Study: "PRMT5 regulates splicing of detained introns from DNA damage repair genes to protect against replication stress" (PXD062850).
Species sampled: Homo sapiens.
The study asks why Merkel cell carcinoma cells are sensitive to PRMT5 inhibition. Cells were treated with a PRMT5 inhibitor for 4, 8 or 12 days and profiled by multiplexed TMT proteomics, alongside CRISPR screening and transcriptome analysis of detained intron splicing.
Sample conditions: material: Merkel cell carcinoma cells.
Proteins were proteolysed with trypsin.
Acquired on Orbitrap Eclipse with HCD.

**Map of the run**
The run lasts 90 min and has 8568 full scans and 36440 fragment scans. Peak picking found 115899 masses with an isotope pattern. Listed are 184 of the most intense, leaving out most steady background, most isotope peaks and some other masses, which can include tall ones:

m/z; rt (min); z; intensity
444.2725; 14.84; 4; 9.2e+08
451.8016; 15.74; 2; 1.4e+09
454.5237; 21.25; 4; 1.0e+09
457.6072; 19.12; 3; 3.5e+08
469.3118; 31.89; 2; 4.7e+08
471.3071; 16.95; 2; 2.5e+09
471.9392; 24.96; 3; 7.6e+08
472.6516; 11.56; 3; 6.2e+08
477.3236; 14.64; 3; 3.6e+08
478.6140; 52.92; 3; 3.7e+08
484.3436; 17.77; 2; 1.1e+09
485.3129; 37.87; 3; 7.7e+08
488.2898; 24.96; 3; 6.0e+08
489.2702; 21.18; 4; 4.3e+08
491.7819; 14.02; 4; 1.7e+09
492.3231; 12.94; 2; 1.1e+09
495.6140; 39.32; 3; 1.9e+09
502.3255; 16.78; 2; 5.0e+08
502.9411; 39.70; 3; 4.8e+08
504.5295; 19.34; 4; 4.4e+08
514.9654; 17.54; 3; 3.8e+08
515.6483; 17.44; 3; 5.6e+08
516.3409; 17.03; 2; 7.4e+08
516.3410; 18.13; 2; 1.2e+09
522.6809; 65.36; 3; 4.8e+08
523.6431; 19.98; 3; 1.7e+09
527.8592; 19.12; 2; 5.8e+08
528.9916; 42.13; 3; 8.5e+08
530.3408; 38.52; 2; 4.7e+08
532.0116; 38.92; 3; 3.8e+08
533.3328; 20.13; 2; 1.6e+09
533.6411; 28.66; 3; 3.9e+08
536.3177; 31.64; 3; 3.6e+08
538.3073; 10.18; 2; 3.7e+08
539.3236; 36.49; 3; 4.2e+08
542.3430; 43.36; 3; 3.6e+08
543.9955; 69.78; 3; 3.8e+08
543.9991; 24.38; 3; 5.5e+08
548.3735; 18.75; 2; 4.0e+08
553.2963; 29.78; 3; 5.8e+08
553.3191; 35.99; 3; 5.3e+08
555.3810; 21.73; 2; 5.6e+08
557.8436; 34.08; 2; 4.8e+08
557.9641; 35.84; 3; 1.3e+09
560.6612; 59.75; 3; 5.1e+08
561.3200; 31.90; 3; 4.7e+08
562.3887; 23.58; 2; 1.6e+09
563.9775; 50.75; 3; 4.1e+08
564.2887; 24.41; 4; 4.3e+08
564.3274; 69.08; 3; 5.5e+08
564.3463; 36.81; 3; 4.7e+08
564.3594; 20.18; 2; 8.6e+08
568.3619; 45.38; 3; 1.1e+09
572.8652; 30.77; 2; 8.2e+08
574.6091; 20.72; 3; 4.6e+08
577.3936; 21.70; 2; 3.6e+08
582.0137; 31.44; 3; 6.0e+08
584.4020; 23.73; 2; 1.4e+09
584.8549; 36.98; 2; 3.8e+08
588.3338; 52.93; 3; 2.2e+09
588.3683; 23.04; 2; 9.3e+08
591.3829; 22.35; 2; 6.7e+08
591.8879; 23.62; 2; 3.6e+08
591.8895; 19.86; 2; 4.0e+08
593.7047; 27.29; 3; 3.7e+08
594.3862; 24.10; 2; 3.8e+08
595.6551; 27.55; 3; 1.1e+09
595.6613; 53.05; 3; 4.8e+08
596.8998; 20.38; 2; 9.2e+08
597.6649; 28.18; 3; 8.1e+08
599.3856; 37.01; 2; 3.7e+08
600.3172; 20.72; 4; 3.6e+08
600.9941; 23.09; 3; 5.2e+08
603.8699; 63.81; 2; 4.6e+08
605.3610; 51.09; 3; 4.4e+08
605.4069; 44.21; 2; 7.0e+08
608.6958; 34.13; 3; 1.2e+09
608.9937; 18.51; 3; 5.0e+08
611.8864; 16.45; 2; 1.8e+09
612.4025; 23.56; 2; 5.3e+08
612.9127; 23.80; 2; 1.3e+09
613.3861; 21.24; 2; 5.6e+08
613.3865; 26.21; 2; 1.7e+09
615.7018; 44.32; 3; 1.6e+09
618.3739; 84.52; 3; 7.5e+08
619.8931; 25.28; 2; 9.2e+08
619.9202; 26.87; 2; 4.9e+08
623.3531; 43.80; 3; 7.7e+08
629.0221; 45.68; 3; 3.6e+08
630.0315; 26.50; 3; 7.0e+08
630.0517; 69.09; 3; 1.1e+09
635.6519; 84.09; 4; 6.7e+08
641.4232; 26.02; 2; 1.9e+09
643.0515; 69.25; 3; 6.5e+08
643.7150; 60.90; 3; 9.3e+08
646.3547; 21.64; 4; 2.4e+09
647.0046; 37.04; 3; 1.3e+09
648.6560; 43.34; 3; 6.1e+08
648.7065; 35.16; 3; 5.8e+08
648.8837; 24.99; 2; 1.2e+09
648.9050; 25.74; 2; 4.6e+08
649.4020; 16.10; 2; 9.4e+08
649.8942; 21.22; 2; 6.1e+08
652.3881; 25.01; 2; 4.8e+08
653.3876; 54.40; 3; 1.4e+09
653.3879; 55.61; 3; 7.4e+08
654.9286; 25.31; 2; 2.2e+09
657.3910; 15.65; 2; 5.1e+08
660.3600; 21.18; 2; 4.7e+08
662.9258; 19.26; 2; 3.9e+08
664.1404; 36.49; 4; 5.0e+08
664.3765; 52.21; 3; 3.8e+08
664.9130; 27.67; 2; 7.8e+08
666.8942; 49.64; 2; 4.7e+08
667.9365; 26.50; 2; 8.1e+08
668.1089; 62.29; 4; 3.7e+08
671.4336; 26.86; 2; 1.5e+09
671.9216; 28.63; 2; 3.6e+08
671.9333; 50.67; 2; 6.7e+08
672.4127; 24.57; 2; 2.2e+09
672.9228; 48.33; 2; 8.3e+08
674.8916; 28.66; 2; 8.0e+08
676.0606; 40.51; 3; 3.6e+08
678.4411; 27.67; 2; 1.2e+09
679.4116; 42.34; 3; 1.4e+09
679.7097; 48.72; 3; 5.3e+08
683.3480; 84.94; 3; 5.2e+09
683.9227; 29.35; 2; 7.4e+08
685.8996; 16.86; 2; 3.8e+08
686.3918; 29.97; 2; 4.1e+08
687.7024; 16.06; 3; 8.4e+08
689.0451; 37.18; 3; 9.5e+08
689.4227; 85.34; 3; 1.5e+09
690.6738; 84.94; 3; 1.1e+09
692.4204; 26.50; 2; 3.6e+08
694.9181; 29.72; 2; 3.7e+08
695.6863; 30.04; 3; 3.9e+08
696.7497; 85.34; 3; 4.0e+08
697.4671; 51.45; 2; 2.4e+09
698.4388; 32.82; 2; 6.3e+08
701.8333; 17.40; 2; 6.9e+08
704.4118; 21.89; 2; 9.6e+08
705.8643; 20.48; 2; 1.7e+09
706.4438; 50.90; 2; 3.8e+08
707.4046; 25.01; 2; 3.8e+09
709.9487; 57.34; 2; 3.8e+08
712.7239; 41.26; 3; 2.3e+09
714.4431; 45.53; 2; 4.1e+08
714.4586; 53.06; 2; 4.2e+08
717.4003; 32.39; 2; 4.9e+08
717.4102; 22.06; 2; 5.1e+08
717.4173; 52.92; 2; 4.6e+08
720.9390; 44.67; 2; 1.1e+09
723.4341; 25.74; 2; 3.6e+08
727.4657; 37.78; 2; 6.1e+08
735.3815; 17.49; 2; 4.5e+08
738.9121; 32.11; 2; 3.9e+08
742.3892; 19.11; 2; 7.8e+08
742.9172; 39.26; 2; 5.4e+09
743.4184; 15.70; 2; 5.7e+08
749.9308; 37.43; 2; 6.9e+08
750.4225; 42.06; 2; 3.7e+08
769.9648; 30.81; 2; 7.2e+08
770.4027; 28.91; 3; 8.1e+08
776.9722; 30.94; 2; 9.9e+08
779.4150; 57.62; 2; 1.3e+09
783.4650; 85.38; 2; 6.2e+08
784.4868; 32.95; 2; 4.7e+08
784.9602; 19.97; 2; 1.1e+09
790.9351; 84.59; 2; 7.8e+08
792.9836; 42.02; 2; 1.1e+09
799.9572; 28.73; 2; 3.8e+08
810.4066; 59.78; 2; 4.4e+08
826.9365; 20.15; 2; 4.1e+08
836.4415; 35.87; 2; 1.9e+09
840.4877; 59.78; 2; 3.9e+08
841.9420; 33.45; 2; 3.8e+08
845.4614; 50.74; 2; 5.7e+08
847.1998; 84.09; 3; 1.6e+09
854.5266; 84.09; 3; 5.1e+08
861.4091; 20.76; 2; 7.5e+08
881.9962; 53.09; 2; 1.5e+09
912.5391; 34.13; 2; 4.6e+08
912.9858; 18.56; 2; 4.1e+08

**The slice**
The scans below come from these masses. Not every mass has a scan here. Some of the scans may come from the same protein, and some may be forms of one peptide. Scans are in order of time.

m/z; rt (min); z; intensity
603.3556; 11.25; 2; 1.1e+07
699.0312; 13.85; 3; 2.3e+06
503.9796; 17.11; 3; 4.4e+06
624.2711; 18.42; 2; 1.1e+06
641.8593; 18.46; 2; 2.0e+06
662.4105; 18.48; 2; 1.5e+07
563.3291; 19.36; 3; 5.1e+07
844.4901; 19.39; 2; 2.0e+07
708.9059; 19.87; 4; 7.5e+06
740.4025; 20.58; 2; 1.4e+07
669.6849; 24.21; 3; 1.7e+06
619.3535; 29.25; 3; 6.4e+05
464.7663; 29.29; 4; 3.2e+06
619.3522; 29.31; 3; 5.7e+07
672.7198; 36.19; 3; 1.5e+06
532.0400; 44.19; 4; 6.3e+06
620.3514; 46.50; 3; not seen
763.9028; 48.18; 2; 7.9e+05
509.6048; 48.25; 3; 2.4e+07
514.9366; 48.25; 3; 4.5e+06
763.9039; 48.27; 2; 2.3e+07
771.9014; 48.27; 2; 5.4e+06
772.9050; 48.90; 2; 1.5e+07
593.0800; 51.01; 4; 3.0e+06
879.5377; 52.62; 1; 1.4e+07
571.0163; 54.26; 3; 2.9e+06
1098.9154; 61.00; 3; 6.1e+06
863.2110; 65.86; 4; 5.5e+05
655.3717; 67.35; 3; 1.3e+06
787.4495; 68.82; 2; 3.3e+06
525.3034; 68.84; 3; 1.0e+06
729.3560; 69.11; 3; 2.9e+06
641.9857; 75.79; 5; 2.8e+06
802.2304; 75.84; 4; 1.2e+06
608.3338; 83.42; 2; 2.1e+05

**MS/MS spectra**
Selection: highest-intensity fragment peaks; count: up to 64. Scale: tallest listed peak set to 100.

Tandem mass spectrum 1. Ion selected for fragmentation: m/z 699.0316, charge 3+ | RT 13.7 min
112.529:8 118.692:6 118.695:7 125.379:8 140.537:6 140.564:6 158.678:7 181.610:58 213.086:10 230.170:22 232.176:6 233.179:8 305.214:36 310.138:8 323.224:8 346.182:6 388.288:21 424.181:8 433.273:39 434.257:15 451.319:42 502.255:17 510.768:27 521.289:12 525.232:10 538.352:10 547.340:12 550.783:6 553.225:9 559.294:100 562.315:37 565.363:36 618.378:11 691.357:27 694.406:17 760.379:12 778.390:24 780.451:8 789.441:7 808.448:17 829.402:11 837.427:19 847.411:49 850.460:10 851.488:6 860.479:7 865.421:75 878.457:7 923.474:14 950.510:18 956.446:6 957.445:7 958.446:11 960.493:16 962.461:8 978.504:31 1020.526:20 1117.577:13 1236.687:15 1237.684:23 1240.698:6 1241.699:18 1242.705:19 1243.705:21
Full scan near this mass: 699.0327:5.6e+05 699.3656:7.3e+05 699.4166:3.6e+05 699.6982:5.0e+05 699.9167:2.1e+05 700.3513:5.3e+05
Peptide call: [TMTpro]-QEESSLPPDNENK[TMTpro]
Reliability: confident
Fragment ions: internal PD = 213.086 | intact tag = 305.214 | internal PPD = 310.138 | internal PPDN = 424.181 | b1 = 433.273 | y1 = 451.319 | y6-17^2 = 502.255 | y6^2 = 510.768 | y7-17^2 = 550.783 | internal PPDNE = 553.225 | y7^2 = 559.294 | b2 = 562.315 | y2 = 565.363 | b3 = 691.357 | y3 = 694.406 | b4-18 = 760.379 | b4 = 778.390 | y4 = 808.448 | a5 = 837.427 | b5-18 = 847.411 | b5 = 865.421 | y5 = 923.474 | a6 = 950.510 | b6-18 = 960.493 | b6 = 978.504 | y6 = 1020.526 | y7 = 1117.577

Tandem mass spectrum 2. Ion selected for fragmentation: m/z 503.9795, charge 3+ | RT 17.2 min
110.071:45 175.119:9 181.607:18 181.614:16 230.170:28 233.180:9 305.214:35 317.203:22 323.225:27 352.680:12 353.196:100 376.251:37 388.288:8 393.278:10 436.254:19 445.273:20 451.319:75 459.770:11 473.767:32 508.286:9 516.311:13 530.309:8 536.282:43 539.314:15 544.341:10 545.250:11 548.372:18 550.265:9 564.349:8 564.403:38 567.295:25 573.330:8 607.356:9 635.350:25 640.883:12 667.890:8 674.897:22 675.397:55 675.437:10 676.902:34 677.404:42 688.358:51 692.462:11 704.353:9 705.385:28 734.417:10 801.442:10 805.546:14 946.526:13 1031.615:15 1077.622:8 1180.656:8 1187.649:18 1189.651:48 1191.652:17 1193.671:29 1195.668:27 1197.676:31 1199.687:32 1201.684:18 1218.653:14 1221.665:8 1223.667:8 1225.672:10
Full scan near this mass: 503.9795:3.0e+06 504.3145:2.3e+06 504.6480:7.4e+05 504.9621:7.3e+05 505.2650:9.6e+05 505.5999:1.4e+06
Peptide call: [TMTpro]-REDIQLK[TMTpro]
Reliability: confident
Fragment ions: intact tag = 305.214 | b3^2 = 353.196 | y1 = 451.319 | b5^2 = 473.767 | y6-18^2 = 516.311 | b6^2 = 530.309 | y2 = 564.403 | b2-17 = 573.330 | y3-17 = 675.437 | b3-17 = 688.358 | y3 = 692.462 | b3 = 705.385 | b4-17 = 801.442 | y4 = 805.546 | b5 = 946.526

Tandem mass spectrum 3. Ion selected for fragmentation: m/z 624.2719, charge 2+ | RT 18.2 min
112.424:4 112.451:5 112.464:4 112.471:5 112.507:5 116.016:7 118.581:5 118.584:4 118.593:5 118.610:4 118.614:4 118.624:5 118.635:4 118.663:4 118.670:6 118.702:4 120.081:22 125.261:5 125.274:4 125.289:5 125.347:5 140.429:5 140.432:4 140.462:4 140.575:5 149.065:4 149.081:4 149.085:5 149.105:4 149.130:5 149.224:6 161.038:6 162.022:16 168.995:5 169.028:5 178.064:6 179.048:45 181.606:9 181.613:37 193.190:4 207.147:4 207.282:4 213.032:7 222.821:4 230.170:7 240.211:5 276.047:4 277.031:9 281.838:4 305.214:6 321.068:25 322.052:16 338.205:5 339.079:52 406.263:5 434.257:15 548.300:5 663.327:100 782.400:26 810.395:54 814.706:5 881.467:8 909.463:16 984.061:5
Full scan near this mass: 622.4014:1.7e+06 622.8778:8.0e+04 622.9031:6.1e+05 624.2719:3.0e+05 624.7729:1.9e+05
Peptide call: [TMTpro]-EGGDFVC[Carbamidomethyl]C[Carbamidomethyl]
Reliability: confident
Fragment ions: imm F = 120.081 | y1-18 = 161.038 | y1 = 179.048 | intact tag = 305.214 | y2-18 = 321.068 | y2 = 339.079 | a1 = 406.263 | b1 = 434.257 | b3 = 548.300 | b4 = 663.327 | a5 = 782.400 | b5 = 810.395 | a6 = 881.467 | b6 = 909.463

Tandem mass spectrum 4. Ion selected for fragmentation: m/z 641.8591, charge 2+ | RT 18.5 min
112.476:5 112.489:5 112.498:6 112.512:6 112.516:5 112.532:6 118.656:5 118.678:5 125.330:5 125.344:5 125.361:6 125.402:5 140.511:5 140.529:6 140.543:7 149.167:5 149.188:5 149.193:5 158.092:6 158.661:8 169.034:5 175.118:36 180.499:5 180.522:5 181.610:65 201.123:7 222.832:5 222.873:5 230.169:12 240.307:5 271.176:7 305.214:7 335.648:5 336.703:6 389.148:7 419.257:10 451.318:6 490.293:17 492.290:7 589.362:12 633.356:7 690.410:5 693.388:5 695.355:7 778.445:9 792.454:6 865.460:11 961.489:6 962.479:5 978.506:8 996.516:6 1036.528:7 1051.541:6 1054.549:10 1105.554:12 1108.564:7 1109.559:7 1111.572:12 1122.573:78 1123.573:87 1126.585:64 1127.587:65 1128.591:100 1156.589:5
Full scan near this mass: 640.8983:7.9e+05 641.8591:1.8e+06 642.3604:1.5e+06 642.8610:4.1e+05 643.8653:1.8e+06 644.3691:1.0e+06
Peptide call: [TMTpro]-NAVTSMSIR
Reliability: fairly confident
Fragment ions: y1-17 = 158.092 | y1 = 175.118 | y2-17 = 271.176 | intact tag = 305.214 | b1 = 419.257 | b2 = 490.293 | b3 = 589.362 | b4 = 690.410

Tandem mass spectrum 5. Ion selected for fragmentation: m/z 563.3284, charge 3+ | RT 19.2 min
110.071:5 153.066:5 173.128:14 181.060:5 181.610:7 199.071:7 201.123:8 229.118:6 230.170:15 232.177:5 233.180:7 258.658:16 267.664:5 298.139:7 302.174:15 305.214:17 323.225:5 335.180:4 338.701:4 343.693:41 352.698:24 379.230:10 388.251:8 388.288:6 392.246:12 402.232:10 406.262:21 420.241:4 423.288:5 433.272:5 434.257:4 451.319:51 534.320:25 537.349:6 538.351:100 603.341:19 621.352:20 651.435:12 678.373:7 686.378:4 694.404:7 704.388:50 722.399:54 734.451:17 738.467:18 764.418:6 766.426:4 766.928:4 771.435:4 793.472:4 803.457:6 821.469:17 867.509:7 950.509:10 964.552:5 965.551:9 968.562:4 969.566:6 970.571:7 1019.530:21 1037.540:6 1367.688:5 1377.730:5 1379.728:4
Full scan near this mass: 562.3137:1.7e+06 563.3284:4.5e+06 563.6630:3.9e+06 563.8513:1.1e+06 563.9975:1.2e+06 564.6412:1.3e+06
Peptide call: [TMTpro]-TQSTVESLSK[TMTpro]
Reliability: confident
Fragment ions: internal TV-28 = 173.128 | internal TV = 201.123 | internal VE = 229.118 | intact tag = 305.214 | b1 = 406.262 | y5^2 = 434.257 | y1 = 451.319 | b2 = 534.320 | y2 = 538.351 | b3-18 = 603.341 | b3 = 621.352 | y3 = 651.435 | a4 = 694.404 | b4-18 = 704.388 | b4 = 722.399 | y4 = 738.467 | a5 = 793.472 | b5-18 = 803.457 | b5 = 821.469 | y5 = 867.509 | b6 = 950.509 | b7-18 = 1019.530 | b7 = 1037.540

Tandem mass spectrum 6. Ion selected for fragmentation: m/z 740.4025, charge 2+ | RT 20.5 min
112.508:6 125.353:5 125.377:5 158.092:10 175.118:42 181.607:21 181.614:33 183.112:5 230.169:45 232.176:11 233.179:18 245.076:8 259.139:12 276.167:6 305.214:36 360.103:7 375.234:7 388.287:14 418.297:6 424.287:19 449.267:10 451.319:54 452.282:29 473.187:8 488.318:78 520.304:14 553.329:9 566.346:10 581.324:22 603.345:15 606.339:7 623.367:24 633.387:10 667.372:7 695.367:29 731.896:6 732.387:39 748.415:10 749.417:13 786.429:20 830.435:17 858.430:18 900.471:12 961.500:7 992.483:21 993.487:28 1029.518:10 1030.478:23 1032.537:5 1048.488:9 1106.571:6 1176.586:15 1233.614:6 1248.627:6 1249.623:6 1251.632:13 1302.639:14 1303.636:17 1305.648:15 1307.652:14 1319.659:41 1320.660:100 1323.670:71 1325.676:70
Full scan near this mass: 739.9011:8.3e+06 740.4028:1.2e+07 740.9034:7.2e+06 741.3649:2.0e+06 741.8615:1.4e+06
Peptide call: [TMTpro]-GSAIDEDIVTR
Reliability: confident
Fragment ions: y1-17 = 158.092 | y1 = 175.118 | y2-17 = 259.139 | y2 = 276.167 | intact tag = 305.214 | internal DED = 360.103 | y3 = 375.234 | b2 = 449.267 | internal IDED = 473.187 | y4 = 488.318 | b3 = 520.304 | y5 = 603.345 | b4 = 633.387 | y6 = 732.387 | b5 = 748.415 | b7 = 992.483

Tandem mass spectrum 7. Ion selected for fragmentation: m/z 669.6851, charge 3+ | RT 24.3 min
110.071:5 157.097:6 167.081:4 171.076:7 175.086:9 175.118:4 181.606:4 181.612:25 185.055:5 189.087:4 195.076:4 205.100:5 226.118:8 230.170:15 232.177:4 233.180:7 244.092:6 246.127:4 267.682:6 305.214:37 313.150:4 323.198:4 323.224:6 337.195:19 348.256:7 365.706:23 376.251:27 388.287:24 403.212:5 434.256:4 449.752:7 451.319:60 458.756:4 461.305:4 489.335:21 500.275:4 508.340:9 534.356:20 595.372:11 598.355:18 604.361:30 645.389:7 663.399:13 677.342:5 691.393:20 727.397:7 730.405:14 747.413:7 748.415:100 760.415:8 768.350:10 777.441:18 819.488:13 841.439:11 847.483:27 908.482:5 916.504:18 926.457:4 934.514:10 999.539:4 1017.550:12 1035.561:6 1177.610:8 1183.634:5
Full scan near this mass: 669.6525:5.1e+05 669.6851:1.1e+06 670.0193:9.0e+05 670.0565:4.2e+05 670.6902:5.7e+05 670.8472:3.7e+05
Peptide call: [TMTpro]-ALDSGVSTMNEM[Oxidation]K[TMTpro]
Reliability: confident
Fragment ions: internal GV = 157.097 | internal ST-18 = 171.076 | internal ST = 189.087 | internal NE = 244.092 | intact tag = 305.214 | a1 = 348.256 | b1 = 376.251 | y1 = 451.319 | b2 = 489.335 | y2-64 = 534.356 | y2 = 598.355 | b3 = 604.361 | a4 = 663.399 | b4 = 691.393 | y3 = 727.397 | b5-18 = 730.405 | b5 = 748.415 | y4-64 = 777.441 | a6 = 819.488 | y4 = 841.439 | b6 = 847.483 | y5-64 = 908.482 | b7-18 = 916.504 | b7 = 934.514 | b8-18 = 1017.550 | b8 = 1035.561

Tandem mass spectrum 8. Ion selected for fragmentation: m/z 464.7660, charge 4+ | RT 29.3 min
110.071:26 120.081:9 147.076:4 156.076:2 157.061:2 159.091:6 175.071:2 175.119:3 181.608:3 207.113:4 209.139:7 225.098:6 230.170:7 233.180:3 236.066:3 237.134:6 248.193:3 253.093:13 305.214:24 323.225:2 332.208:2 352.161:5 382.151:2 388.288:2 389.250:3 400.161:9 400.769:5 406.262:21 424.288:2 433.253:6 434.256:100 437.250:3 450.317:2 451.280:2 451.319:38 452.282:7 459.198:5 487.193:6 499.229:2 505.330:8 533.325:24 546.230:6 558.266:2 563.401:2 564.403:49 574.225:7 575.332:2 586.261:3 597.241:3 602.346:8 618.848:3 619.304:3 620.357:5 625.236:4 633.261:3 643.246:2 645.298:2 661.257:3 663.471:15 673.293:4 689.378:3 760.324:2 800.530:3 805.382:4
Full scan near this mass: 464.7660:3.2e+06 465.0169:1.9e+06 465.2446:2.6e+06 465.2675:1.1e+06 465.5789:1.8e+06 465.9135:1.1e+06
Peptide call: [TMTpro]-EVSSSFDHVIK[TMTpro]
Reliability: confident
Fragment ions: imm H = 110.071 | imm F = 120.081 | internal SS-28 = 147.076 | internal SS-18 = 157.061 | internal SS = 175.071 | internal HV-28 = 209.139 | internal DH-28 = 225.098 | internal HV = 237.134 | internal DH = 253.093 | intact tag = 305.214 | internal DHV = 352.161 | internal FDH = 400.161 | y4^2 = 400.769 | a1 = 406.262 | b1 = 434.256 | y1 = 451.319 | internal SFDH = 487.193 | internal FDHV = 499.229 | a2 = 505.330 | b2 = 533.325 | y2 = 564.403 | y7^2 = 575.332 | b3-18 = 602.346 | y8^2 = 618.848 | b3 = 620.357 | y3 = 663.471 | b4-18 = 689.378 | y4 = 800.530

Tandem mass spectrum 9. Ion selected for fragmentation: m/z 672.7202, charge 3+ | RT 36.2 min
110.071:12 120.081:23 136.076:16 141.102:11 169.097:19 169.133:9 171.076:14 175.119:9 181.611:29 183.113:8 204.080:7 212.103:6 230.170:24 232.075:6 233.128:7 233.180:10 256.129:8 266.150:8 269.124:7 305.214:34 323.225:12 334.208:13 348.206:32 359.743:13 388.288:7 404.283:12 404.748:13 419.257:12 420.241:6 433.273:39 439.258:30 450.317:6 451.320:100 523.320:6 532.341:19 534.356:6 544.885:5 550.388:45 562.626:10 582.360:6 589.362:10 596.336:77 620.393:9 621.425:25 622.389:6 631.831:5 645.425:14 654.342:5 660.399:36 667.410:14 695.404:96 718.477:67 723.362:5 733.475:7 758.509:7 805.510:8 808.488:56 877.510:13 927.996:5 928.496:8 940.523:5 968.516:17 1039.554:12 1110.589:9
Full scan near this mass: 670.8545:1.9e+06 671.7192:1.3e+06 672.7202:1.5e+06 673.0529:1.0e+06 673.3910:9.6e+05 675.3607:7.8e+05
Peptide call: [TMTpro]-QYVLC[Carbamidomethyl]AATSPAVK[TMTpro]
Reliability: confident
Fragment ions: imm Y = 136.076 | internal PA-28 = 141.102 | internal PA = 169.097 | internal C[Carbamidomethyl]A-28 = 204.080 | internal C[Carbamidomethyl]A = 232.075 | internal SPA = 256.129 | intact tag = 305.214 | y4^2 = 359.743 | b1 = 433.273 | y1 = 451.320 | y2 = 550.388 | b2 = 596.336 | y3 = 621.425 | a3 = 667.410 | b3 = 695.404 | y4 = 718.477 | y5 = 805.510 | b4 = 808.488 | a5 = 940.523 | b5 = 968.516 | b6 = 1039.554 | b7 = 1110.589

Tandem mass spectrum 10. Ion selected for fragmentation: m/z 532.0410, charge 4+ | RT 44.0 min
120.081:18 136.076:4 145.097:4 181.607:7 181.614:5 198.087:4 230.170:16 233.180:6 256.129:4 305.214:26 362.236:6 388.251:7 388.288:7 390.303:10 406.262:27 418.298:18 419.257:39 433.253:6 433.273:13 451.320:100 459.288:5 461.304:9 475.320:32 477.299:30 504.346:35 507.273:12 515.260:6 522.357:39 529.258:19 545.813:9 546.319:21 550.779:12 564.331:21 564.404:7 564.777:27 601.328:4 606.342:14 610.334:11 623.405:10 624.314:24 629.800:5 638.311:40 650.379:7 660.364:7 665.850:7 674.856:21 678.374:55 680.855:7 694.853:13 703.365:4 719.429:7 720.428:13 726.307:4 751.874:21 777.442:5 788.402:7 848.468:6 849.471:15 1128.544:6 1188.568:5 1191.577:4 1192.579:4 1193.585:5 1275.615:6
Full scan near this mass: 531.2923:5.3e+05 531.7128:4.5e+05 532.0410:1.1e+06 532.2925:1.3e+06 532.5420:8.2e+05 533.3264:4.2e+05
Peptide call: not identified

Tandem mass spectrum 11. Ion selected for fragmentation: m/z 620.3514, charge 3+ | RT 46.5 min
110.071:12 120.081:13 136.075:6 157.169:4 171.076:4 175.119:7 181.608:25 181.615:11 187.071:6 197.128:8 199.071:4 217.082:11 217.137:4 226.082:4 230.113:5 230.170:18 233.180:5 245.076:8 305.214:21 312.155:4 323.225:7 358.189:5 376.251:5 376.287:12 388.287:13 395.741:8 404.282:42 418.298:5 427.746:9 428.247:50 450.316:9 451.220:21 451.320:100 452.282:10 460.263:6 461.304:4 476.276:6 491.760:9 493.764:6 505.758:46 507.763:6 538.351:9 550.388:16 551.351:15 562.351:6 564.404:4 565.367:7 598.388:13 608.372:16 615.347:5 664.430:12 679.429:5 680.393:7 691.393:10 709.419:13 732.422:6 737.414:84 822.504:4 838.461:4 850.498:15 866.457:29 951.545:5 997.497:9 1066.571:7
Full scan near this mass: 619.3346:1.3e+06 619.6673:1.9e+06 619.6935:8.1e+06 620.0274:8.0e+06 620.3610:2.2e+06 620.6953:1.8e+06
Peptide call: [TMTpro]-VFGELTDENVK[TMTpro]
Reliability: confident
Fragment ions: imm F = 120.081 | intact tag = 305.214 | a1 = 376.287 | b1 = 404.282 | y1 = 451.320 | y2 = 550.388 | b2 = 551.351 | b3 = 608.372 | y3 = 664.430 | a4 = 709.419 | b4 = 737.414 | a5 = 822.504 | b5 = 850.498 | b6 = 951.545 | b7 = 1066.571

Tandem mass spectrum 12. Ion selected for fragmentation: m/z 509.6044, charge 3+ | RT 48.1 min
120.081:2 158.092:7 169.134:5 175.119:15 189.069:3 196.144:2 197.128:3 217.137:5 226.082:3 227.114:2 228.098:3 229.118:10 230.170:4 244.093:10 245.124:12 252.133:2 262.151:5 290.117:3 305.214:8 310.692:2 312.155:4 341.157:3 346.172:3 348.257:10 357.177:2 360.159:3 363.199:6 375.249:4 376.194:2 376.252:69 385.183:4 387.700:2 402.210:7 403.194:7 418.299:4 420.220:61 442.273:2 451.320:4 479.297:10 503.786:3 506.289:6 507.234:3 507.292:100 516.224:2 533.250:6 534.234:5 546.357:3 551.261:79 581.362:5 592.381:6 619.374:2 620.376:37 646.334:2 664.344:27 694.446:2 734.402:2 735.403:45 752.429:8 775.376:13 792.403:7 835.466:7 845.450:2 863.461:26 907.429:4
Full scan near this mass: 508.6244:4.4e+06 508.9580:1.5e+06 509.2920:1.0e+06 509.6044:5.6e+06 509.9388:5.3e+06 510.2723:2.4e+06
Peptide call: [TMTpro]-AMLDQLMGTSR
Reliability: confident
Fragment ions: y1-17 = 158.092 | y1 = 175.119 | internal MG = 189.069 | internal LD = 229.118 | internal DQ = 244.093 | y2-17 = 245.124 | y2 = 262.151 | internal MGT = 290.117 | intact tag = 305.214 | y3-17 = 346.172 | a1 = 348.257 | internal LDQ = 357.177 | internal MLD = 360.159 | y3 = 363.199 | b1 = 376.252 | y7-18^2 = 387.700 | y4-18 = 402.210 | y4-17 = 403.194 | y4 = 420.220 | a2 = 479.297 | b2 = 507.292 | y5-18 = 533.250 | y5-17 = 534.234 | y5 = 551.261 | a3 = 592.381 | b3 = 620.376 | y6-18 = 646.334 | y6 = 664.344 | b4 = 735.403 | y7-17 = 775.376 | y7 = 792.403 | a5 = 835.466 | b5-18 = 845.450 | b5 = 863.461 | y8 = 907.429

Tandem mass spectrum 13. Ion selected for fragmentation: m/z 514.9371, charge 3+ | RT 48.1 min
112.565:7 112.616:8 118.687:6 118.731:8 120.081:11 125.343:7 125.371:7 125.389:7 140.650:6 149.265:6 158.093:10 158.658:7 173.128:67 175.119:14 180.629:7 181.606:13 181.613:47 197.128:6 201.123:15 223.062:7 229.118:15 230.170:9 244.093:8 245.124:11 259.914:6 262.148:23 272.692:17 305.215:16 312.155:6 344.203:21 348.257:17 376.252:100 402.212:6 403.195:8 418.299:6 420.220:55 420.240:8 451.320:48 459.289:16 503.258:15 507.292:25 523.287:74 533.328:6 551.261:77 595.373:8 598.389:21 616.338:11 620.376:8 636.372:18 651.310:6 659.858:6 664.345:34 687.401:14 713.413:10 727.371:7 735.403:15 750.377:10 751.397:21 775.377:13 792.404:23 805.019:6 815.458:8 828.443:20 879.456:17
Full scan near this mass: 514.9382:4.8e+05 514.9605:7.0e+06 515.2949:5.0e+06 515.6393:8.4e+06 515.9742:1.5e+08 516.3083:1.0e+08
Against scan 12, the neutral mass is about 16.00 Da heavier. Recurring here: scan 12's b1, y1, y2, y4, y5, y6 and y7. Moved by the same mass: scan 12's b2 to 523.287, b3 to 636.372, b4 to 751.397, b5 to 879.456.
Peptide call: [TMTpro]-AM[Oxidation]LDQLMGTSR
Reliability: confident
Fragment ions: y1-17 = 158.093 | y1 = 175.119 | internal LD-28 = 201.123 | internal LD = 229.118 | internal DQ = 244.093 | y2-17 = 245.124 | y2 = 262.148 | intact tag = 305.215 | a1 = 348.257 | b1 = 376.252 | y4-18 = 402.212 | y4-17 = 403.195 | y4 = 420.220 | b2-64 = 459.289 | b2 = 523.287 | y5 = 551.261 | b3 = 636.372 | y6 = 664.345 | b4-64 = 687.401 | b4 = 751.397 | y7-17 = 775.377 | y7 = 792.404 | b5-64 = 815.458 | b5 = 879.456

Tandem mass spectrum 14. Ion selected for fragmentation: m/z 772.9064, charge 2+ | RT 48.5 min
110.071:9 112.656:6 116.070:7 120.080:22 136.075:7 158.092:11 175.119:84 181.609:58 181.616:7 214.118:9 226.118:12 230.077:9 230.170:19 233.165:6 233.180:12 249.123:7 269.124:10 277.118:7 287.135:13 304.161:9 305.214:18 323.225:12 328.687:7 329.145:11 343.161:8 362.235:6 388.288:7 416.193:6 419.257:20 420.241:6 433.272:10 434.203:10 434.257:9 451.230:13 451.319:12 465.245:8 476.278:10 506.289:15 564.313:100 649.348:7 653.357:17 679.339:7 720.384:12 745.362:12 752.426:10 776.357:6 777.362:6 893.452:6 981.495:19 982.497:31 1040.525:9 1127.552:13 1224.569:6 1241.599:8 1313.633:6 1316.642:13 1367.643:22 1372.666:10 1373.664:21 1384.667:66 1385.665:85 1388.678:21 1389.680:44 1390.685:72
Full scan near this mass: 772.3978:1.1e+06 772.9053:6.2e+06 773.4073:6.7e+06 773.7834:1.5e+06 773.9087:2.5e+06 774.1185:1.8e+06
Peptide call: unknown

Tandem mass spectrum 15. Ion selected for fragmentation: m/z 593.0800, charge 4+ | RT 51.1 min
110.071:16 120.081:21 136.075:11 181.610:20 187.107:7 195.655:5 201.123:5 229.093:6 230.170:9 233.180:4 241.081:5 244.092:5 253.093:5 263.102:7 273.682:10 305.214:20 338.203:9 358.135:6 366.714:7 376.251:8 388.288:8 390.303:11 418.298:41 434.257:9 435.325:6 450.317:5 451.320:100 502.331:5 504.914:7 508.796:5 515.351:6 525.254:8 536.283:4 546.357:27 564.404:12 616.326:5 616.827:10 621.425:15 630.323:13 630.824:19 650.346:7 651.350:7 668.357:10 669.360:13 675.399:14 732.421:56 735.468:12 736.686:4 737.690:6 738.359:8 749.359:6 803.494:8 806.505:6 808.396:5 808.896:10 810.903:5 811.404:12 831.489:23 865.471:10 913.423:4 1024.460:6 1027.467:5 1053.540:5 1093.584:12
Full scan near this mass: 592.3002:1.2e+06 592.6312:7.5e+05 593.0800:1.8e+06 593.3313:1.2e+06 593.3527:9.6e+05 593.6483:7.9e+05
Peptide call: [TMTpro]-IQEGVFDINNEANGIK[TMTpro]
Reliability: confident
Fragment ions: imm F = 120.081 | internal NN = 229.093 | internal NE = 244.092 | internal FD = 263.102 | intact tag = 305.214 | internal NNE = 358.135 | a1 = 390.303 | b1 = 418.298 | y1 = 451.320 | b2 = 546.357 | y2 = 564.404 | y3 = 621.425 | b3 = 675.399 | b4 = 732.421 | y4 = 735.468 | a5 = 803.494 | y5 = 806.505 | b5 = 831.489 | b7 = 1093.584

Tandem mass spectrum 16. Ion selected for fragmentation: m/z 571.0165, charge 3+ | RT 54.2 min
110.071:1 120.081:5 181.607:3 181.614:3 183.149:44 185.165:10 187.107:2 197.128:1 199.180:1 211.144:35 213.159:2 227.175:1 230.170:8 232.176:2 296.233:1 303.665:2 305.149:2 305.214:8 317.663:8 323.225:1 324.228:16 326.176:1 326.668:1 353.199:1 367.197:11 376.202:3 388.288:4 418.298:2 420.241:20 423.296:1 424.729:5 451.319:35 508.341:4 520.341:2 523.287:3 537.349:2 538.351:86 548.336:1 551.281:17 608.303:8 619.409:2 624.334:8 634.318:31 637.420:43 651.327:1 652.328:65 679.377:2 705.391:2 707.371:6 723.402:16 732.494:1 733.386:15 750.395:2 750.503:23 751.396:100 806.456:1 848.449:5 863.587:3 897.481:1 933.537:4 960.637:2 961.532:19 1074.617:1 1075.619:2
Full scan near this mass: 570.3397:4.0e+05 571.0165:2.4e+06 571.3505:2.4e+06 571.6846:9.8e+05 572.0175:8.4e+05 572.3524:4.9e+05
Peptide call: [TMTpro]-DMTVPILVSK[TMTpro]
Reliability: confident
Fragment ions: internal PI-28 = 183.149 | internal LV-28 = 185.165 | internal VS = 187.107 | internal VP = 197.128 | internal IL-28 = 199.180 | internal PI = 211.144 | internal LV = 213.159 | internal IL = 227.175 | intact tag = 305.214 | internal PIL = 324.228 | b1 = 420.241 | y5-18^2 = 423.296 | y1 = 451.319 | y2-18 = 520.341 | a2 = 523.287 | y2 = 538.351 | b2 = 551.281 | y3-18 = 619.409 | a3 = 624.334 | b3-18 = 634.318 | y3 = 637.420 | b3 = 652.328 | a4 = 723.402 | y4-18 = 732.494 | b4-18 = 733.386 | y4 = 750.503 | b4 = 751.396 | b5 = 848.449 | y5 = 863.587 | a6 = 933.537 | y6 = 960.637 | b6 = 961.532 | b7 = 1074.617 | b7 iso1 = 1075.619

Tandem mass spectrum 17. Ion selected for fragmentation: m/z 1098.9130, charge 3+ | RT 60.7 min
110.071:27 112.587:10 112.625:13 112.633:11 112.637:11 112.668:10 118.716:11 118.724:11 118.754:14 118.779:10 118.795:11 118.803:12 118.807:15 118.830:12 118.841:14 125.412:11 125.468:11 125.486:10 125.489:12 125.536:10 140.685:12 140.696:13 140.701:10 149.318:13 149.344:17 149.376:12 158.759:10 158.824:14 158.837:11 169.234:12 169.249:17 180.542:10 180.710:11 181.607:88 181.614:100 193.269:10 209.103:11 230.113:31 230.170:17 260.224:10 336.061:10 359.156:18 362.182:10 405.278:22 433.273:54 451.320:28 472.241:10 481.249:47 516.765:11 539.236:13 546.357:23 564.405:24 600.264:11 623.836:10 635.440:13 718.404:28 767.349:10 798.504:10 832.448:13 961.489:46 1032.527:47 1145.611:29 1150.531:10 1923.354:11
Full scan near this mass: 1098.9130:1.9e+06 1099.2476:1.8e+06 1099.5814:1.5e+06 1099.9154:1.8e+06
Peptide call: [TMTpro]-QLGDNEAITQEIVGC[Carbamidomethyl]AHLENYALK[TMTpro]
Reliability: fairly confident
Fragment ions: imm H = 110.071 | internal TQE = 359.156 | a1 = 405.278 | b1 = 433.273 | y1 = 451.320 | internal ITQE = 472.241 | b2 = 546.357 | y2 = 564.405 | y3 = 635.440 | b4 = 718.404 | y4 = 798.504 | b5 = 832.448 | b6 = 961.489 | b7 = 1032.527 | b8 = 1145.611

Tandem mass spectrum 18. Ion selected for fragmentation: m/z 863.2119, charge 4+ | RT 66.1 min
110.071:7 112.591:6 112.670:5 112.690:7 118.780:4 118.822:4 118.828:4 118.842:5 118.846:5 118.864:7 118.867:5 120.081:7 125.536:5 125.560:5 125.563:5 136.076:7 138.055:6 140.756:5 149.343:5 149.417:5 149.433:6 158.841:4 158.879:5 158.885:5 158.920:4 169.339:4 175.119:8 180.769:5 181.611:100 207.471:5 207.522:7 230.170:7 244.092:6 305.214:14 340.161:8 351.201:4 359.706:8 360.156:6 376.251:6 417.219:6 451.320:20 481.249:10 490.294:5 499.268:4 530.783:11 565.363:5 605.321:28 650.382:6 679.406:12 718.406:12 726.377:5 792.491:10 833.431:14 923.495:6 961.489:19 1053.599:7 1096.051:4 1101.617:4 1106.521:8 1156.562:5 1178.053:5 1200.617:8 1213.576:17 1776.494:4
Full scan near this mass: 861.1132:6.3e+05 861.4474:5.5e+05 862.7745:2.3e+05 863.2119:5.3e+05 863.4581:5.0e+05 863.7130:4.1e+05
Peptide call: [TMTpro]-NADIDQVASLAGPGGQVEIEQNFLNNK[TMTpro]
Reliability: fairly confident
Fragment ions: imm F = 120.081 | intact tag = 305.214 | internal PGGQ = 340.161 | y1 = 451.320 | b2 = 490.294 | y2 = 565.363 | b3 = 605.321 | y3 = 679.406 | b4 = 718.406 | y4 = 792.491 | b5 = 833.431 | b6 = 961.489 | y6 = 1053.599 | b9-18 = 1200.617

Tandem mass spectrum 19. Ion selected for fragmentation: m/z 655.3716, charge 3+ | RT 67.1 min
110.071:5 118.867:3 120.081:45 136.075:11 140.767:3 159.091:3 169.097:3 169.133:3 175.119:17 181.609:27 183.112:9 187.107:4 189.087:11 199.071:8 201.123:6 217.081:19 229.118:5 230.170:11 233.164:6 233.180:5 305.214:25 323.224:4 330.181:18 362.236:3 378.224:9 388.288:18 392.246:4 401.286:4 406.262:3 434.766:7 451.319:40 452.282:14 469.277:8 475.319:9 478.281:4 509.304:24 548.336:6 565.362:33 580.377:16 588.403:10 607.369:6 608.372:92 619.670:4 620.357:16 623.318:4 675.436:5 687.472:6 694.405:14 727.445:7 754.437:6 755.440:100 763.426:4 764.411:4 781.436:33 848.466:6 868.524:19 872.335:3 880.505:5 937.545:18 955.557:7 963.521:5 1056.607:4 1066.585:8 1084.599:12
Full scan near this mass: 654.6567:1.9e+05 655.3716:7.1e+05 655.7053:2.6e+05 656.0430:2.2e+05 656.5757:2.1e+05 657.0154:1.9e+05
Peptide call: [TMTpro]-FGVFLSEVSENK[TMTpro]
Reliability: confident
Fragment ions: imm F = 120.081 | internal VS-18 = 169.097 | internal LS-18 = 183.112 | internal VS = 187.107 | internal SE-28 = 189.087 | internal SE-18 = 199.071 | internal LS = 201.123 | internal SE = 217.081 | internal EV = 229.118 | intact tag = 305.214 | y1 = 451.319 | b1 = 452.282 | b2 = 509.304 | y2-17 = 548.336 | y2 = 565.362 | a3 = 580.377 | b3 = 608.372 | y3 = 694.405 | a4 = 727.445 | b4 = 755.440 | y4-18 = 763.426 | y4-17 = 764.411 | y4 = 781.436 | b5 = 868.524 | y5 = 880.505 | b6-18 = 937.545 | b6 = 955.557 | a7 = 1056.607 | b7-18 = 1066.585 | b7 = 1084.599

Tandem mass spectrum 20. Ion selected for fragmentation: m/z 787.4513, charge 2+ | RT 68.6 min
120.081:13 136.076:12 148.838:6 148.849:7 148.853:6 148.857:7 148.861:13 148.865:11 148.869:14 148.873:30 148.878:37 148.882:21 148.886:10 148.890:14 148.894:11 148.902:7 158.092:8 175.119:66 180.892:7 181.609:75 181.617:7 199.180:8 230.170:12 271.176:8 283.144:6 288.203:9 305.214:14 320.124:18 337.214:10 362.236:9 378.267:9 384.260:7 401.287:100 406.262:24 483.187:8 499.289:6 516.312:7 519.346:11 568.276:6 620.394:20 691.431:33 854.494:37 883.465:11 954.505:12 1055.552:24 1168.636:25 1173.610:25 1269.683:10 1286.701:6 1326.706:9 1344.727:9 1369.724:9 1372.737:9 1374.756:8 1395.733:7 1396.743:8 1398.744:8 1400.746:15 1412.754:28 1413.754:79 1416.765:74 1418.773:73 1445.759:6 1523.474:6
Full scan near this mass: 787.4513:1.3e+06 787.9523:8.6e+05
Peptide call: [TMTpro]-TITAYFGDLIR
Reliability: confident
Fragment ions: imm F = 120.081 | imm Y = 136.076 | y1-17 = 158.092 | y1 = 175.119 | y2-17 = 271.176 | y2 = 288.203 | intact tag = 305.214 | internal FGD = 320.124 | a1 = 378.267 | y3-17 = 384.260 | y3 = 401.287 | b1 = 406.262 | internal YFGD = 483.187 | y4-17 = 499.289 | y4 = 516.312 | b2 = 519.346 | b3 = 620.394 | b4 = 691.431 | b5 = 854.494 | y7 = 883.465 | y8 = 954.505 | y9 = 1055.552 | y10 = 1168.636 | b8 = 1173.610 | b9 = 1286.701

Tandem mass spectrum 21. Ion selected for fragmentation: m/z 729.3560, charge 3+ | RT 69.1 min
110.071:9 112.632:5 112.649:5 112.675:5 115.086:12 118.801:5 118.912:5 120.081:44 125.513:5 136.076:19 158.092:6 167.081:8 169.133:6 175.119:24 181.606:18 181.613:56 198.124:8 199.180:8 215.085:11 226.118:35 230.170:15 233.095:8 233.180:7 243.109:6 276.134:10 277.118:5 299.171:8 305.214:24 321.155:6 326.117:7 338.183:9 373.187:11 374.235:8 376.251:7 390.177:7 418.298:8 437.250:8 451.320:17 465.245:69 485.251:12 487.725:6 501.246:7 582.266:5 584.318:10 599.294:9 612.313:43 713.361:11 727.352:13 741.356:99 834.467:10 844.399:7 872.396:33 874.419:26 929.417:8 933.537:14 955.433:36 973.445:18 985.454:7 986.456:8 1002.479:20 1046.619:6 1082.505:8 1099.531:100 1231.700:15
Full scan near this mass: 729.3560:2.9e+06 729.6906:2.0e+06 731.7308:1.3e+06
Peptide call: [TMTpro]-C[Carbamidomethyl]FEMTIPQFQNFYR at M+1
Reliability: confident
Fragment ions: imm F = 120.081 | imm Y = 136.076 | y1-17 = 158.092 | y1 = 175.119 | internal PQ-28 = 198.124 | internal MT-18 = 215.085 | internal PQ = 226.118 | internal MT = 233.095 | internal QN = 243.109 | internal QF = 276.134 | internal FE = 277.118 | intact tag = 305.214 | y2-17 = 321.155 | y2 = 338.183 | internal PQF = 373.187 | internal FQN = 390.177 | a1 = 437.250 | b1 = 465.245 | y3 = 485.251 | internal PQFQ = 501.246 | y4-17 = 582.266 | a2 = 584.318 | y4 = 599.294 | b2 = 612.313 | a3 = 713.361 | y5 = 727.352 | b3 = 741.356 | a4 = 844.399 | b4 = 872.396 | y6 = 874.419 | b5-18 = 955.433 | b5 = 973.445 | y7-17 = 985.454 | y7-17 iso1 = 986.456 | y7 = 1002.479 | y8-17 = 1082.505 | y8 = 1099.531

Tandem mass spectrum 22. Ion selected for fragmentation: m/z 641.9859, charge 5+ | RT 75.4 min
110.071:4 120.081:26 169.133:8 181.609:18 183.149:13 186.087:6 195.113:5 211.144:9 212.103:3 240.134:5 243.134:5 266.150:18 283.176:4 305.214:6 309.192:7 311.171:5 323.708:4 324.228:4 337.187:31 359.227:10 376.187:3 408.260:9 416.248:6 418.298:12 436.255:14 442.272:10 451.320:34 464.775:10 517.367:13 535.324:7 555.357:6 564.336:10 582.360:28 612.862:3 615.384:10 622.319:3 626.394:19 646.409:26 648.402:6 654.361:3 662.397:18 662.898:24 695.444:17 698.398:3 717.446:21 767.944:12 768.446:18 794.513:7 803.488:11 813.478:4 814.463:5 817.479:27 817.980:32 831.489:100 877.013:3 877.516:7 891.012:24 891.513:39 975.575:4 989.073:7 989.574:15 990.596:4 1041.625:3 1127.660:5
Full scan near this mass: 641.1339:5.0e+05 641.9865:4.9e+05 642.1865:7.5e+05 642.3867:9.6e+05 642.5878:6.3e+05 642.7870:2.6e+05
Peptide call: [TMTpro]-HLAPPGLHPVPGGVFPVPPAAVVLMK[TMTpro]
Reliability: confident
Fragment ions: imm H = 110.071 | imm F = 120.081 | internal PGG = 212.103 | internal PAA = 240.134 | internal APP = 266.150 | intact tag = 305.214 | internal VPGG = 311.171 | internal PPAA = 337.187 | internal PPAAV = 436.255 | b1 = 442.272 | y1 = 451.320 | internal PPAAVV = 535.324 | b2 = 555.357 | b8^2 = 564.336 | y2 = 582.360 | b9^2 = 612.862 | y9^2 = 615.384 | b3 = 626.394 | b10^2 = 662.397 | b10^2 iso1 = 662.898 | y3 = 695.444 | b13^2 = 767.944 | b13^2 iso1 = 768.446 | y4 = 794.513 | b14^2 = 817.479 | b14^2 iso1 = 817.980 | b6 = 877.516 | b15^2 = 891.012 | b15^2 iso1 = 891.513 | b17^2 = 989.073 | b17^2 iso1 = 989.574 | b7 = 990.596 | b8 = 1127.660

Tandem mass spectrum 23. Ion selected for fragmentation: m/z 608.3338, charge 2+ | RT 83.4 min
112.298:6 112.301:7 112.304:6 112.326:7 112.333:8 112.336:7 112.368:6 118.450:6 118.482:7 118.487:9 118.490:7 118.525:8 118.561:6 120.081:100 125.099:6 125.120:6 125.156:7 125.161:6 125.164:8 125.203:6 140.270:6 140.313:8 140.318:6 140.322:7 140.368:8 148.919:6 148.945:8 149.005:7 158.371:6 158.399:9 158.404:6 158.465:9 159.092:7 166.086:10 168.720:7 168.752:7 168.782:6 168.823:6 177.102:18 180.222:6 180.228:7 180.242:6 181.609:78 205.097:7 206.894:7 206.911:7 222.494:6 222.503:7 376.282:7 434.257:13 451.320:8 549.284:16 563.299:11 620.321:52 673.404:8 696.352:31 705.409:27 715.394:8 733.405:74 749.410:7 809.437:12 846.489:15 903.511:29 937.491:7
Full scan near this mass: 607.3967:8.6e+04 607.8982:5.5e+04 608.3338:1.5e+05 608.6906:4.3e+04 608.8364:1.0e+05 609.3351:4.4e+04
Peptide call: [TMTpro]-EEGILGFF
Reliability: tentative
Not ruled out: [TMTpro]-EEGLLGFF [tentative]
Fragment ions (best match): imm F = 120.081 | y1 = 166.086 | b1 = 434.257 | b2 = 563.299 | b3 = 620.321 | a4 = 705.409 | b4-18 = 715.394 | b4 = 733.405 | b5 = 846.489 | b6 = 903.511

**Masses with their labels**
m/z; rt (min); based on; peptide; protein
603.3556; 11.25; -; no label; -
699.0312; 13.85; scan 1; [TMTpro]-QEESSLPPDNENK[TMTpro]; TFCP2
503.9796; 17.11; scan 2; [TMTpro]-REDIQLK[TMTpro]; TOR1B
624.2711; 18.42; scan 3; [TMTpro]-EGGDFVC[Carbamidomethyl]C[Carbamidomethyl]; SMU1
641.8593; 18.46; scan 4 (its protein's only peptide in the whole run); [TMTpro]-NAVTSMSIR; HYCC1 (rests on one peptide)
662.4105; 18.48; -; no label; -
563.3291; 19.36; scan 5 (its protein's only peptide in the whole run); [TMTpro]-TQSTVESLSK[TMTpro]; GK3 (or a close relative) (rests on one peptide)
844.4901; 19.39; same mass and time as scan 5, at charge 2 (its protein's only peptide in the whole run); [TMTpro]-TQSTVESLSK[TMTpro]; GK3 (or a close relative) (rests on one peptide)
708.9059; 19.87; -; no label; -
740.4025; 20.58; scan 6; [TMTpro]-GSAIDEDIVTR; TOR1B
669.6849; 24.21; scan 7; [TMTpro]-ALDSGVSTMNEM[Oxidation]K[TMTpro]; MTCH2
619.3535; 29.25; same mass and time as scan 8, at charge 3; [TMTpro]-EVSSSFDHVIK[TMTpro]; MTCH2
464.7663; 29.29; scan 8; [TMTpro]-EVSSSFDHVIK[TMTpro]; MTCH2
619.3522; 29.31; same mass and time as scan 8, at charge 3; [TMTpro]-EVSSSFDHVIK[TMTpro]; MTCH2
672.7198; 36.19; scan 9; [TMTpro]-QYVLC[Carbamidomethyl]AATSPAVK[TMTpro]; TFCP2 (or a close relative)
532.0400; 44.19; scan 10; no label; -
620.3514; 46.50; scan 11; [TMTpro]-VFGELTDENVK[TMTpro]; VTA1
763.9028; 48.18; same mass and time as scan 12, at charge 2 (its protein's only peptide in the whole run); [TMTpro]-AMLDQLMGTSR; LUC7L2 (rests on one peptide)
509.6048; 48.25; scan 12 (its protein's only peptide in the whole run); [TMTpro]-AMLDQLMGTSR; LUC7L2 (rests on one peptide)
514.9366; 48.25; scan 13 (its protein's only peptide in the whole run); [TMTpro]-AM[Oxidation]LDQLMGTSR; LUC7L2 (rests on one peptide)
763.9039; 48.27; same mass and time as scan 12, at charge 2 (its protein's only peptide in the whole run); [TMTpro]-AMLDQLMGTSR; LUC7L2 (rests on one peptide)
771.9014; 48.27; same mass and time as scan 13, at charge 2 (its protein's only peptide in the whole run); [TMTpro]-AM[Oxidation]LDQLMGTSR; LUC7L2 (rests on one peptide)
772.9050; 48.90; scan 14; no label; -
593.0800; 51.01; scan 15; [TMTpro]-IQEGVFDINNEANGIK[TMTpro]; RAB2A
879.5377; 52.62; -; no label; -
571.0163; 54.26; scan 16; [TMTpro]-DMTVPILVSK[TMTpro]; DBT
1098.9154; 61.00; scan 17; [TMTpro]-QLGDNEAITQEIVGC[Carbamidomethyl]AHLENYALK[TMTpro]; VTA1
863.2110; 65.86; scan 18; [TMTpro]-NADIDQVASLAGPGGQVEIEQNFLNNK[TMTpro]; TGS1
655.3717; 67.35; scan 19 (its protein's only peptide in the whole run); [TMTpro]-FGVFLSEVSENK[TMTpro]; LRRC8D (rests on one peptide)
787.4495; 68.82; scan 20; [TMTpro]-TITAYFGDLIR; TGS1
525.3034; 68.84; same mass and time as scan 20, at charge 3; [TMTpro]-TITAYFGDLIR; TGS1
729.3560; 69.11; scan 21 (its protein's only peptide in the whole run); [TMTpro]-C[Carbamidomethyl]FEMTIPQFQNFYR at M+1; COMMD6 (rests on one peptide)
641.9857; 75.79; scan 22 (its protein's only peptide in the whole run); [TMTpro]-HLAPPGLHPVPGGVFPVPPAAVVLMK[TMTpro]; CSTF3 (rests on one peptide)
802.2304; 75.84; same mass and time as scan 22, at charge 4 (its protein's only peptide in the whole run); [TMTpro]-HLAPPGLHPVPGGVFPVPPAAVVLMK[TMTpro]; CSTF3 (rests on one peptide)
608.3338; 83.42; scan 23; [TMTpro]-EEGILGFF (I or L uncertain); MTCH2 (or a close relative)

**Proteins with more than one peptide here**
- Scans 1 and 9: 2 peptides of Alpha-globin transcription factor CP2 (TFCP2, Q12800). These scans cover residues 51-63 and 68-80 of its 502 residues. 1 of the peptides could also come from a close relative.
- Scans 2 and 6: 2 peptides of Torsin-1B (TOR1B, O14657). These scans cover residues 235-241 and 296-306 of its 336 residues.
- Scans 7, 8 and 23: 3 peptides of Mitochondrial carrier homolog 2 (MTCH2, Q9Y6C9). These scans cover residues 112-122, 172-179 and 207-219 of its 303 residues. 1 of the peptides could also come from a close relative.
- Scans 11 and 17: 2 peptides of Vacuolar protein sorting-associated protein VTA1 homolog (VTA1, Q9NP79). These scans cover residues 73-96 and 130-140 of its 307 residues.
- Scans 18 and 20: 2 peptides of Trimethylguanosine synthase (TGS1, Q96RS0). These scans cover residues 808-834 and 837-847 of its 853 residues.